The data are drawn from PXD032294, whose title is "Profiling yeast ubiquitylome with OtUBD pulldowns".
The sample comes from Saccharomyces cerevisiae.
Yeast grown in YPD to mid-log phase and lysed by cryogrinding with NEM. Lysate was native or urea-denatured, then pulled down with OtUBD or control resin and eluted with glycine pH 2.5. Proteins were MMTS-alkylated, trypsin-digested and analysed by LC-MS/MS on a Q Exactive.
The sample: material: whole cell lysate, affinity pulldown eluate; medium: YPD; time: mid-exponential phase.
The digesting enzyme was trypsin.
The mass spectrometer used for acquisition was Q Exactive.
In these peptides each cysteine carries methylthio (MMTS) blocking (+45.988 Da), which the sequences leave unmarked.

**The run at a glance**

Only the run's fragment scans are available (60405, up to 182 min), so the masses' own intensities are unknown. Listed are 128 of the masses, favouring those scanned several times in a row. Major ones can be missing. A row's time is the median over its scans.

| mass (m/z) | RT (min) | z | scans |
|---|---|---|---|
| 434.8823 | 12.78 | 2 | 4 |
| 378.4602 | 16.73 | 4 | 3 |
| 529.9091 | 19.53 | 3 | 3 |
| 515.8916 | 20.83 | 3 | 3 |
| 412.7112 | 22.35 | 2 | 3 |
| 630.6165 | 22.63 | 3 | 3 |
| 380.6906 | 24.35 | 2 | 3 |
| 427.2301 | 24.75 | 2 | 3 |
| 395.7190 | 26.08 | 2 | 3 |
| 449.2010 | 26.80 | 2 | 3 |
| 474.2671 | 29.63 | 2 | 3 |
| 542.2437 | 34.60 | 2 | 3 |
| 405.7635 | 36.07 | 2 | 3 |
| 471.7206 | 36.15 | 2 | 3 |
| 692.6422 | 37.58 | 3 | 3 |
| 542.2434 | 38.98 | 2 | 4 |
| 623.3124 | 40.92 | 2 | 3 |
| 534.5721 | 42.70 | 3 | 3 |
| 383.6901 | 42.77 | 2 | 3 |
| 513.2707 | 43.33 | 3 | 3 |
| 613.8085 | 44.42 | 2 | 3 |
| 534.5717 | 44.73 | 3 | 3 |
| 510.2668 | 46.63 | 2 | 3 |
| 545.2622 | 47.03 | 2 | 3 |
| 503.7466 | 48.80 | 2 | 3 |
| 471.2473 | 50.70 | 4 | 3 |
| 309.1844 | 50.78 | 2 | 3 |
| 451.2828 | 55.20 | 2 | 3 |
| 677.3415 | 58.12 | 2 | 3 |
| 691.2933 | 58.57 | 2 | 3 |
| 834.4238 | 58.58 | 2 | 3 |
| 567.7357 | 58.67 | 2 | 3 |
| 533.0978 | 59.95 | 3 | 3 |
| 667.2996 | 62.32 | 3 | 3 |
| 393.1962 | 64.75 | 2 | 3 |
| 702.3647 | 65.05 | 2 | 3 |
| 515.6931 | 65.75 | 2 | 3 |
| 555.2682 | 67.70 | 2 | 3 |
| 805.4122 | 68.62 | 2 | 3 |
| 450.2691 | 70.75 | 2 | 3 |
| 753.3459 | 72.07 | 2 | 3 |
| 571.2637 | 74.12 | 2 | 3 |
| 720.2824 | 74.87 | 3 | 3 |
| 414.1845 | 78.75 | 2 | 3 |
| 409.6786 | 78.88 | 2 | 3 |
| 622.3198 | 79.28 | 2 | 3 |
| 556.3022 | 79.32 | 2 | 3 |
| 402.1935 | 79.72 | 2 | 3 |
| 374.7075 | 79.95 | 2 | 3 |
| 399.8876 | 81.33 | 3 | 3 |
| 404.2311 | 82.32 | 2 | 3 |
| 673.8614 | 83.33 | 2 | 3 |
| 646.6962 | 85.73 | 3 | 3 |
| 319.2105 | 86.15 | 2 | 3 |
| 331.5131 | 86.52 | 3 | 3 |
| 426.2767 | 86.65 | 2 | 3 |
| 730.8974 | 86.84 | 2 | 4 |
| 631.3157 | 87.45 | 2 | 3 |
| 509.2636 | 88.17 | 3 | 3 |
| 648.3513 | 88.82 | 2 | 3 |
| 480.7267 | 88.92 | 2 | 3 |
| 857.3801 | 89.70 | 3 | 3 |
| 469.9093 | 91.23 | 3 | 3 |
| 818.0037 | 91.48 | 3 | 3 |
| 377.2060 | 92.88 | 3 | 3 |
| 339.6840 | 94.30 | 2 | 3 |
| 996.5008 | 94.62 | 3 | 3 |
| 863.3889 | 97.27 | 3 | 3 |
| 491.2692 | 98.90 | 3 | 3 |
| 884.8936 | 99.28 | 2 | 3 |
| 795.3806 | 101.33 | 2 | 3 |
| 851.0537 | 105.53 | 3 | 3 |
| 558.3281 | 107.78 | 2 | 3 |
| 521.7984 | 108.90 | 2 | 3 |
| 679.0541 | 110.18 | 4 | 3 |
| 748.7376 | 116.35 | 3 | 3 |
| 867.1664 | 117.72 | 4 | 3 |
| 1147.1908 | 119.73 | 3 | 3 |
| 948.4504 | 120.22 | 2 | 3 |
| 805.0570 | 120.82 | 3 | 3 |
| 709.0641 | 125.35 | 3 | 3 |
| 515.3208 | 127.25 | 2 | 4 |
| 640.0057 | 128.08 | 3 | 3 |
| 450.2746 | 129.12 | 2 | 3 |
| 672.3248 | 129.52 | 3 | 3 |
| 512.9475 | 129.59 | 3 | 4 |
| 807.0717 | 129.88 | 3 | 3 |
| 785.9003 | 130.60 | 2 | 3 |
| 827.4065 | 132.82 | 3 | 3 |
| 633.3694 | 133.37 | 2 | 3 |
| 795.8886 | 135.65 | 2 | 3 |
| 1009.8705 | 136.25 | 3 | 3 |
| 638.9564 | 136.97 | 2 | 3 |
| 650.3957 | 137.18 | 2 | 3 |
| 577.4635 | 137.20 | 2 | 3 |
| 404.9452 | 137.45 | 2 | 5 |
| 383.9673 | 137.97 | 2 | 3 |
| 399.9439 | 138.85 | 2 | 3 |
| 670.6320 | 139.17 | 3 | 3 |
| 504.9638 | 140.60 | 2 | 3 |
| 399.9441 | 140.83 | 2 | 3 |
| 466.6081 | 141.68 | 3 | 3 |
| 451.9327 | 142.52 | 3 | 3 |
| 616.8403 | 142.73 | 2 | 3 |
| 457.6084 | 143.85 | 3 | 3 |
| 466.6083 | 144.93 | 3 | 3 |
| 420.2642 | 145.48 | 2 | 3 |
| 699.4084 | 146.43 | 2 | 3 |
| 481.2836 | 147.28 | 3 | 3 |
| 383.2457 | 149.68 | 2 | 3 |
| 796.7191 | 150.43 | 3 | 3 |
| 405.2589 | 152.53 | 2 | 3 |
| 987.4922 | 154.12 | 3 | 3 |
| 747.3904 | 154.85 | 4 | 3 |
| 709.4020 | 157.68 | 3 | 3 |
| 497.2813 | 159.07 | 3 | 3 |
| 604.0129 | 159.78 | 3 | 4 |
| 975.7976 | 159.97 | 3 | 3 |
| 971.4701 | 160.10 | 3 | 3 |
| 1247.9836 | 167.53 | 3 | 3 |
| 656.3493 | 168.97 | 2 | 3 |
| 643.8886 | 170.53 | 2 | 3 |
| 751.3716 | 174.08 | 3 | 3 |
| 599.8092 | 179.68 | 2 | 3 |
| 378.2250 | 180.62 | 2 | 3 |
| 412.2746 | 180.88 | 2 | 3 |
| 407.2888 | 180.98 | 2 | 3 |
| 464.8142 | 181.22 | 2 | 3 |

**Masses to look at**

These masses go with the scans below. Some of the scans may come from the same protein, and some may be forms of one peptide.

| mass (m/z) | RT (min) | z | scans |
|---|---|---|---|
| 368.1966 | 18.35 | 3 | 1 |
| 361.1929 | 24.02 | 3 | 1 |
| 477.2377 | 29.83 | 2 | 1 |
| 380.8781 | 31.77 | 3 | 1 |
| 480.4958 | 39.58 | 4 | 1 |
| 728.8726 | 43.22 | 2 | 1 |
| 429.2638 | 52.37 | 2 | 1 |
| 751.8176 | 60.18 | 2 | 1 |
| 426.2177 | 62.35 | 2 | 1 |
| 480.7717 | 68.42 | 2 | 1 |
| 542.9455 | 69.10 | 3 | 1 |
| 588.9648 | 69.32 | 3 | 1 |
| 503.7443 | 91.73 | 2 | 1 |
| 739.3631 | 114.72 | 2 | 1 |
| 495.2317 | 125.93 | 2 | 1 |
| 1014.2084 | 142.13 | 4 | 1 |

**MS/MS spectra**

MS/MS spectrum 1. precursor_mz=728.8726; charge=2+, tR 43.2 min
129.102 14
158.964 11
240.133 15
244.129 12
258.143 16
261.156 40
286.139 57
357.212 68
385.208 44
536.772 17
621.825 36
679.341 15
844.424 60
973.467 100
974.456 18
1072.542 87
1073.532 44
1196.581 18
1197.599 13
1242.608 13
Peak labels:
261.156  y2+ +NK
844.424  y7+
973.467  y8+ +E
1072.542  y9+ +V
536.772  y9++
621.825  y11++ +GI
679.341  y12++ +N(deam)
385.208  b4+
1196.581  b11+
129.102  y1-H2O+
244.129  a3+
357.212  a4+
286.139  internal-N(deam)GI
Call: VN(deam)GIVETNRPDNK 99%
From: 26S proteasome regulatory subunit RPN7 (RPN7, Q06103)

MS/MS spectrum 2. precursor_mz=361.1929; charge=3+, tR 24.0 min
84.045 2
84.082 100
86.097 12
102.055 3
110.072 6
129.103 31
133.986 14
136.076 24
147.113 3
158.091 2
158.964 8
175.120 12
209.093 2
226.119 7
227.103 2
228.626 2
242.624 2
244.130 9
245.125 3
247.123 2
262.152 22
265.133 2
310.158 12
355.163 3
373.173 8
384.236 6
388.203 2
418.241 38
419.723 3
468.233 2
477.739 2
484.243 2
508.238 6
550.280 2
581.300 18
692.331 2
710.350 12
Peak labels:
175.120  y1+ +R
262.152  y2+ +S
418.241  y4+ +GV
581.300  y5+ +Y
710.350  y6+ +E
419.723  y7++ +K
244.130  b2+ +KD
158.091  y1-NH3+
245.125  y2-NH3+
692.331  y6-H2O+
468.233  y8-H2O++
226.119  b2-H2O+
227.103  b2-NH3+
484.243  b4-NH3+
242.624  b4-NH3++
355.163  internal-DKE-H2O
373.173  internal-DKE
84.045  Imm-E-H2O
84.082  Imm-K-NH3
102.055  Imm-E
136.076  Imm-Y
Call: KDKEYGVSR 99%
From: ATP-dependent RNA helicase DBP9 (DBP9, Q06218)

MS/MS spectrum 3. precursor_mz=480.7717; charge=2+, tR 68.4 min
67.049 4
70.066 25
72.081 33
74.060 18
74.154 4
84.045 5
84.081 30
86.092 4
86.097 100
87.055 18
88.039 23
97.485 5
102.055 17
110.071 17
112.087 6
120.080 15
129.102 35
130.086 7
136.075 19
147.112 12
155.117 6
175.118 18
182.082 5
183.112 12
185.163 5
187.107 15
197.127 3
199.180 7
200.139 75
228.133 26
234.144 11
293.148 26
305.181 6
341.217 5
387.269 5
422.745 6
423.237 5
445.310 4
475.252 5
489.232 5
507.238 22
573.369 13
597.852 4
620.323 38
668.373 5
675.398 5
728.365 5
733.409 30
Peak labels:
147.112  y1+ +K
234.144  y2+ +S
305.181  y3+ +A
507.238  y5+ +SD
620.323  y6+ +L
733.409  y7+ +I
228.133  b2+ +NL
341.217  b3+ +I
129.102  y1-H2O+
130.086  y1-NH3+
489.232  y5-H2O+
87.055  a1+
200.139  a2+
84.081  Imm-K-NH3
86.097  Imm-L/I
88.039  Imm-D
Call: NLILSDASK 99%
From: Mitochondrial escape protein 2 (YME2, P32843)

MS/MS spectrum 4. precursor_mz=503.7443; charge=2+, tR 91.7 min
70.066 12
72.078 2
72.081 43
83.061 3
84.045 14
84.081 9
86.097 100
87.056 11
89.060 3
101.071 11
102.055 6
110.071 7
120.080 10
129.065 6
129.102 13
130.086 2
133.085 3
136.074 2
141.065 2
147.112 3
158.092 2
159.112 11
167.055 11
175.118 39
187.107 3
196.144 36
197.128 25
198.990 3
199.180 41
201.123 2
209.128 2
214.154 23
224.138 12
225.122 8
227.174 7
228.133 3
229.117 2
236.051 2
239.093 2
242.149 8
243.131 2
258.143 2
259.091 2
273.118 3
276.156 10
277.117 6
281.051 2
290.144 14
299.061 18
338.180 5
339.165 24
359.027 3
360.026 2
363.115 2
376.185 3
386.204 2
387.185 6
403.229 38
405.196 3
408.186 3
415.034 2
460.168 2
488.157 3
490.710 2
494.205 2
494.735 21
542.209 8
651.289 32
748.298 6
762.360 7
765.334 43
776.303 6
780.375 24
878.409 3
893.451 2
Peak labels:
175.118  y1+ +R
290.144  y2+ +D
403.229  y3+ +I
651.289  y5+ +CV
765.334  y6+ +N
878.409  y7+ +L
242.149  b2+ +QL
158.092  y1-NH3+
273.118  y2-NH3+
386.204  y3-NH3+
748.298  y6-NH3+
224.138  b2-H2O+
225.122  b2-NH3+
338.180  b3-H2O+
339.165  b3-NH3+
488.157  b4-NH3+
101.071  a1+
214.154  a2+
494.735  parent-H2O++
201.123  internal-ID-CO
228.133  internal-LN
229.117  internal-ID
363.115  internal-NCV
72.081  Imm-V
84.045  Imm-Q-NH3
86.097  Imm-L/I
87.056  Imm-N
Call: QLNCVIDR 99%
From: 26S proteasome regulatory subunit RPN7 (RPN7, Q06103)

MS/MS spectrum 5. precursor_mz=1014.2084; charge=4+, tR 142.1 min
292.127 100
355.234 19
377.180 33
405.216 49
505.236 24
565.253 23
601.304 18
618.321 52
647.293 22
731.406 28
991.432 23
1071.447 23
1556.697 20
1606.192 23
Peak labels:
647.293  y5+
991.432  y8+ +NTE
1556.697  y13+
377.180  b3+ +NVY
505.236  b4+ +Q
618.321  b5+ +L
731.406  b6+ +L
601.304  b5-NH3+
292.127  internal-YQ
355.234  internal-QLL
Call: NVYQLLIATDDTEYIKEEDDEIEEGHNTENQEEK 60%
From: ATP-dependent RNA helicase DBP9 (DBP9, Q06218), if the peptide is right

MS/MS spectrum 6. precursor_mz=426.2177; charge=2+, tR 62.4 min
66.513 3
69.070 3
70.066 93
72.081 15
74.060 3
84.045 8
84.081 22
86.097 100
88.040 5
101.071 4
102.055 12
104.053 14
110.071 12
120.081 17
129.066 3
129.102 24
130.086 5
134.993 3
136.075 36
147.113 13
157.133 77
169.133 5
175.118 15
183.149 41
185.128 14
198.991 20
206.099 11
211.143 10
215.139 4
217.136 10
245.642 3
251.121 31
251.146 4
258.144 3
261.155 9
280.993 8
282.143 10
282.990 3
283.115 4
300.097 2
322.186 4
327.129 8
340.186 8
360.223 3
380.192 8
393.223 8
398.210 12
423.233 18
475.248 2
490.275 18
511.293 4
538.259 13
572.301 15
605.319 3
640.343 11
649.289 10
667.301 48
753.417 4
Peak labels:
175.118  y1+ +R
322.186  y2+ +F
423.233  y3+ +T
538.259  y4+ +D
667.301  y5+ +E
185.128  b2+ +AI
649.289  y5-H2O+
157.133  a2+
74.060  Imm-T
84.045  Imm-E-H2O
86.097  Imm-L/I
88.040  Imm-D
102.055  Imm-E
120.081  Imm-F
Call: AIEDTFR 99%
From: Nuclear protein STH1/NPS1 (STH1, P32597)

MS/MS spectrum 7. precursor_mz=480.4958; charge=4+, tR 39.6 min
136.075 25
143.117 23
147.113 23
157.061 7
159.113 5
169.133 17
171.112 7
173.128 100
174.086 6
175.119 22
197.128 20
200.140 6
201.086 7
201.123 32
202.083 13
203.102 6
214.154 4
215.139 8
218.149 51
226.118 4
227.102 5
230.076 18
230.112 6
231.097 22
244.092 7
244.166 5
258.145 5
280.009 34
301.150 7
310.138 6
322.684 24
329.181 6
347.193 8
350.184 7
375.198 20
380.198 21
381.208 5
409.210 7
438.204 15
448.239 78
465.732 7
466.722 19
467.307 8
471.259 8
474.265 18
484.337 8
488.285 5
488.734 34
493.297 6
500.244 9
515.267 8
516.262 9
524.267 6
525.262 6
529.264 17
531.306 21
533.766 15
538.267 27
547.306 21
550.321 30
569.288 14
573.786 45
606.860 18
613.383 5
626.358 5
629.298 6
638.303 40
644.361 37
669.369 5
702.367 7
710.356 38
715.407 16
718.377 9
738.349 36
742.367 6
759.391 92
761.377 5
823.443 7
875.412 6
Peak labels:
147.113  y1+ +K
218.149  y2+ +A
347.193  y3+ +E
448.239  y4+ +T
547.306  y5+ +V
644.361  y6+ +P
322.684  y6++
710.356  y13++
500.244  b4+
301.150  b5++ +T
738.349  b6+ +H
875.412  b7+ +H
438.204  b7++
488.734  b8++ +T
538.267  b9++ +V
573.786  b10++ +A
638.303  b11++ +E
200.140  y2-H2O+
329.181  y3-H2O+
626.358  y6-H2O+
529.264  b9-H2O++
629.298  b11-H2O++
201.123  a2+
143.117  internal-VA-CO
169.133  internal-PV-CO
171.112  internal-VA
197.128  internal-PV
201.086  internal-AE
203.102  internal-TE-CO
227.102  internal-EP
231.097  internal-TE
Call: IDRDTHHTVAEPVTEAK 99%
From: U2 small nuclear ribonucleoprotein B'' (MSL1, P40567)

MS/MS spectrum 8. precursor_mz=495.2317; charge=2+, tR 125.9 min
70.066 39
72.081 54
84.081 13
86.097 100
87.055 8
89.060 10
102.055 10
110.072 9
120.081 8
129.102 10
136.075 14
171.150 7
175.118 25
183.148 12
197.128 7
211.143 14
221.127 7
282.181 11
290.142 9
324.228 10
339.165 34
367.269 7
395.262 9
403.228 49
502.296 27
Against scan 4, this peptide measures about 17.03 Da lighter. The peaks in common include that scan's y1+, y2+ and y3+.
Peak labels:
175.118  y1+ +R
290.142  y2+ +D
403.228  y3+ +I
502.296  y4+ +V
339.165  b3+ +(pyro)-QLN
197.128  a2+
72.081  Imm-V
86.097  Imm-L/I
87.055  Imm-N
Call: (pyro)-QLNCVIDR 99%
From: 26S proteasome regulatory subunit RPN7 (RPN7, Q06103)

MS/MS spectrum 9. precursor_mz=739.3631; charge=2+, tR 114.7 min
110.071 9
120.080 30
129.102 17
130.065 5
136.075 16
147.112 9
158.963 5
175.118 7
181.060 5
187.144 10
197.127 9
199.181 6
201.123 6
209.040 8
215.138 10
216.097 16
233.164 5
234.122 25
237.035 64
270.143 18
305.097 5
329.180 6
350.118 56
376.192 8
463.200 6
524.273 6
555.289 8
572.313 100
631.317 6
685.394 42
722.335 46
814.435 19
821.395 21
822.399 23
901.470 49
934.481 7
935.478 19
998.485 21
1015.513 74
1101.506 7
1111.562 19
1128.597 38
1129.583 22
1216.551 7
Peak labels:
175.118  y1+ +R
376.192  y3+ +NS
572.313  y5+ +PV
685.394  y6+ +L
814.435  y7+ +E
901.470  y8+ +S
1015.513  y9+ +N
1128.597  y10+ +L
237.035  b2+ +SC
350.118  b3+ +I
463.200  b4+ +L
1216.551  b11+
555.289  y5-NH3+
998.485  y9-NH3+
1111.562  y10-NH3+
209.040  a2+
197.127  internal-PV
Call: SCILNSELPVNSR 99%
From: ATP-dependent RNA helicase DBP9 (DBP9, Q06218)

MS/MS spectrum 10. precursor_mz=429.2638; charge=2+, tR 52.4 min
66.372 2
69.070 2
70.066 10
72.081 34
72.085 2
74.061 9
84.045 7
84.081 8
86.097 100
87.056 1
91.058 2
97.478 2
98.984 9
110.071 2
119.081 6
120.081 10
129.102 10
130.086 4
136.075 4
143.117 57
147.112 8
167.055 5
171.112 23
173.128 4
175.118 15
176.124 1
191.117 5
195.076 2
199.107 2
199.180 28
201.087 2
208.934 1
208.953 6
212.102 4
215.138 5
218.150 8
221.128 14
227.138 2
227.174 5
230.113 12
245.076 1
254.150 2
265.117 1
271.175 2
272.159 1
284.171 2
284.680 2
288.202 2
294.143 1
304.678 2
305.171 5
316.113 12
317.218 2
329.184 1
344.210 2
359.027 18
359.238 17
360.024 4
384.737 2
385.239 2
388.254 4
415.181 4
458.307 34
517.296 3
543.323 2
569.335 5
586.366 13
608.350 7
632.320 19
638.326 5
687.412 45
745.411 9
Peak labels:
175.118  y1+ +R
288.202  y2+ +I
359.238  y3+ +A
458.307  y4+ +V
586.366  y5+ +Q
687.412  y6+ +T
344.210  y6++
171.112  b2+ +AV
272.159  b3+ +T
271.175  y2-NH3+
569.335  y5-NH3+
384.737  y7-H2O++
254.150  b3-H2O+
143.117  a2+
212.102  internal-TQ-H2O
230.113  internal-TQ
329.184  internal-VTQ
72.081  Imm-V
74.061  Imm-T
84.045  Imm-Q-NH3
86.097  Imm-L/I
Call: AVTQVAIR 99%
From: ATP-dependent RNA helicase DBP9 (DBP9, Q06218)
Looks chimeric with: ILDEAVAK, 2+, precursor 429.75. Ions: y1+ 147.112, y2+ 218.150, b2+ 227.174, y3+ 317.218, y4+ 388.254, y5+ 517.296, y6+ 632.320, y7+ 745.411

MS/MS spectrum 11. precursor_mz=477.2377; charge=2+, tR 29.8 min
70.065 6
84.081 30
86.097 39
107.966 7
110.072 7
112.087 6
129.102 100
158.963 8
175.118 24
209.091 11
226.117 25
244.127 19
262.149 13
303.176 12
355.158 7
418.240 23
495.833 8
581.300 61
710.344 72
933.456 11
Relative to scan 2, this peptide measures about 128.10 Da lighter. Shared peaks include that scan's y1+, y2+, y4+, y5+ and y6+.
Peak labels:
175.118  y1+ +R
262.149  y2+ +S
418.240  y4+ +GV
581.300  y5+ +Y
710.344  y6+ +E
244.127  b2+ +DK
226.117  b2-H2O+
355.158  b3-H2O+
84.081  Imm-K-NH3
112.087  Imm-R-NH3
Call: DKEYGVSR 99%
From: ATP-dependent RNA helicase DBP9 (DBP9, Q06218)

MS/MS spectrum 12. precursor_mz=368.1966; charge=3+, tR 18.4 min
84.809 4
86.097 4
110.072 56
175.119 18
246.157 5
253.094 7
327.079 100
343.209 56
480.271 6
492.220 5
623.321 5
Peak labels:
175.119  y1+ +R
246.157  y2+ +A
343.209  y3+ +P
480.271  y4+ +H
253.094  b2+ +HD
623.321  b5+ +KEL
492.220  b4-H2O+
86.097  Imm-L/I
110.072  Imm-H
Call: HDKELHPAR 99%
From: ATP-dependent RNA helicase DBP9 (DBP9, Q06218)

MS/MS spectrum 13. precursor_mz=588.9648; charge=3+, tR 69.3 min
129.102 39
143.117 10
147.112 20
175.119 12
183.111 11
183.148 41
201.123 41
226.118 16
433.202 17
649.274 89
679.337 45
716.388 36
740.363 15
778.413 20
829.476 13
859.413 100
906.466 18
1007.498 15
Peak labels:
175.119  y1+ +R
433.202  y3+ +EE
649.274  y5+ +TD
859.413  y7+ +PI
679.337  b6+
778.413  b7+ +V
906.466  b8+ +Q
226.118  internal-QP
Call: ILHGEEVQPITDEER 90%
From: Nuclear protein STH1/NPS1 (STH1, P32597)

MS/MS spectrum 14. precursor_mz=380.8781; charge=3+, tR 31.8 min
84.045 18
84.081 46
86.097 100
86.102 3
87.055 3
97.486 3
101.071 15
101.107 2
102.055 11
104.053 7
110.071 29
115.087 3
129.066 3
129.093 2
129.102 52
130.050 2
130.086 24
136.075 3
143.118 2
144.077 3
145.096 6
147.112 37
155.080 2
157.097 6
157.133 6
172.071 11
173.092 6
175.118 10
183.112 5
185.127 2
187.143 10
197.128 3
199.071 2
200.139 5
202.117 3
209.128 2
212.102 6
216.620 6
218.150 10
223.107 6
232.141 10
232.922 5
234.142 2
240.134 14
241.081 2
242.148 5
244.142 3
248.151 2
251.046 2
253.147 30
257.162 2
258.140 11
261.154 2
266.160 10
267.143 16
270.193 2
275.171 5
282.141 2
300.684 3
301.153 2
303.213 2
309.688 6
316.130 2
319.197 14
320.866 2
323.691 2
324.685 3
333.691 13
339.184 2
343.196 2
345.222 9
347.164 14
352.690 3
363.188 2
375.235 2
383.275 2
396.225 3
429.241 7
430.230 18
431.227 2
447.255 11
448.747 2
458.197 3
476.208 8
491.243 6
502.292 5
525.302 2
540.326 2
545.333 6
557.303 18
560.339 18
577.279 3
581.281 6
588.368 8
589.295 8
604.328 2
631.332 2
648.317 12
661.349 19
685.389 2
Peak labels:
147.112  y1+ +K
218.150  y2+ +A
319.197  y3+ +T
447.255  y4+ +Q
560.339  y5+ +L
266.160  b2+ +HK
581.281  b5+ +PSM
129.102  y1-H2O+
130.086  y1-NH3+
200.139  y2-H2O+
429.241  y4-H2O+
430.230  y4-NH3+
248.151  b2-H2O+
216.620  b4-H2O++
282.141  b5-H2O++
301.153  internal-QTA
316.130  internal-PSM
343.196  internal-LQT
84.045  Imm-Q-NH3
84.081  Imm-K-NH3
86.097  Imm-L/I
101.071  Imm-Q
101.107  Imm-K
104.053  Imm-M
110.071  Imm-H
Call: HKPSMLQTAK 99%
From: ATP-dependent RNA helicase DBP9 (DBP9, Q06218)

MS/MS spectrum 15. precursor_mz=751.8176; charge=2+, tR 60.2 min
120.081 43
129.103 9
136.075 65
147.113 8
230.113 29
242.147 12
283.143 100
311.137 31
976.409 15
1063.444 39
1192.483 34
Peak labels:
147.113  y1+ +K
976.409  y9+
1063.444  y10+ +S
1192.483  y11+ +E
311.137  b2+ +YF
129.103  y1-H2O+
283.143  a2+
120.081  Imm-F
136.075  Imm-Y
Call: YFESDDADENAVK 90%
From: Negative regulator of sporulation PMD1 (PMD1, P32634)

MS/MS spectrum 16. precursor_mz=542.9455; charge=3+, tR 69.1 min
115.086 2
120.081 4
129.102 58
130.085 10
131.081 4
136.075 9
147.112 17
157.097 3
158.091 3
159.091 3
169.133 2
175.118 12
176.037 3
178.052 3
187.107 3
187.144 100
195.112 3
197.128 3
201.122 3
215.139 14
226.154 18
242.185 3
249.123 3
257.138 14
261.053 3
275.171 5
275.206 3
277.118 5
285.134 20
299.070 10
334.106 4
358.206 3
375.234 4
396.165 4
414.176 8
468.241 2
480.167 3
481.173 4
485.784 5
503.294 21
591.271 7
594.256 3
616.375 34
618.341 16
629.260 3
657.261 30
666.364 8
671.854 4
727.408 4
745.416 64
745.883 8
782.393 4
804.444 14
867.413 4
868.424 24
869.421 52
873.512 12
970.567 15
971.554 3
Peak labels:
175.118  y1+ +R
375.234  y3+ +SL
503.294  y4+ +Q
616.375  y5+ +L
745.416  y6+ +E
873.512  y7+ +K
970.567  y8+ +P
485.784  y8++
671.854  y11++ +EEN
285.134  b2+ +HF
414.176  b3+ +E
657.261  b5+ +EN
158.091  y1-NH3+
358.206  y3-NH3+
727.408  y6-H2O+
396.165  b3-H2O+
257.138  a2+
120.081  Imm-F
Call: HFEENPKELQSLR 99%
From: ATP-dependent RNA helicase DBP9 (DBP9, Q06218)

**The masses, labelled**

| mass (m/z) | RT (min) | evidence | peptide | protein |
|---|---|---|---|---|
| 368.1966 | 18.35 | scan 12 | HDKELHPAR | DBP9 |
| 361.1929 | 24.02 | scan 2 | KDKEYGVSR | DBP9 |
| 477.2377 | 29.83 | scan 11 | DKEYGVSR | DBP9 |
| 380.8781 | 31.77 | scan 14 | HKPSMLQTAK | DBP9 |
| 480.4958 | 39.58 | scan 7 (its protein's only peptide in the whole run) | IDRDTHHTVAEPVTEAK | MSL1 (rests on one peptide) |
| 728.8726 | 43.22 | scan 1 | VN(deam)GIVETNRPDNK | RPN7 |
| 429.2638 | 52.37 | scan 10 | AVTQVAIR | DBP9 |
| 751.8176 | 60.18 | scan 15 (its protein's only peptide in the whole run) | YFESDDADENAVK | PMD1 (rests on one peptide) |
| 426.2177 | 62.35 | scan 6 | AIEDTFR | STH1 |
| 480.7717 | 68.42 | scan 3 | NLILSDASK | YME2 |
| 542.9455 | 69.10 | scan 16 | HFEENPKELQSLR | DBP9 |
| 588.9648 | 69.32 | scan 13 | ILHGEEVQPITDEER | STH1 |
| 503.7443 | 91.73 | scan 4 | QLNCVIDR | RPN7 |
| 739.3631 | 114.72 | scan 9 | SCILNSELPVNSR | DBP9 |
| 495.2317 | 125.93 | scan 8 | (pyro)-QLNCVIDR | RPN7 |
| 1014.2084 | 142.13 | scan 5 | NVYQLLIATDDTEYIKEEDDEIEEGHNTENQEEK (uncertain) | DBP9, if the peptide is right |

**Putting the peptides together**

- Scans 1, 4 and 8: 2 peptides of 26S proteasome regulatory subunit RPN7 (RPN7, Q06103). These scans cover residues 376-396 of its 429 residues.
- Scans 2, 9, 10, 11, 12, 14 and 16: 7 peptides of ATP-dependent RNA helicase DBP9 (DBP9, Q06218). These scans cover residues 300-312, 377-385, 436-445, 488-495 and 515-536 of its 594 residues. Scan 5 may belong here too.
- Scans 6 and 13: 2 peptides of Nuclear protein STH1/NPS1 (STH1, P32597). These scans cover residues 78-84 and 428-442 of its 1359 residues.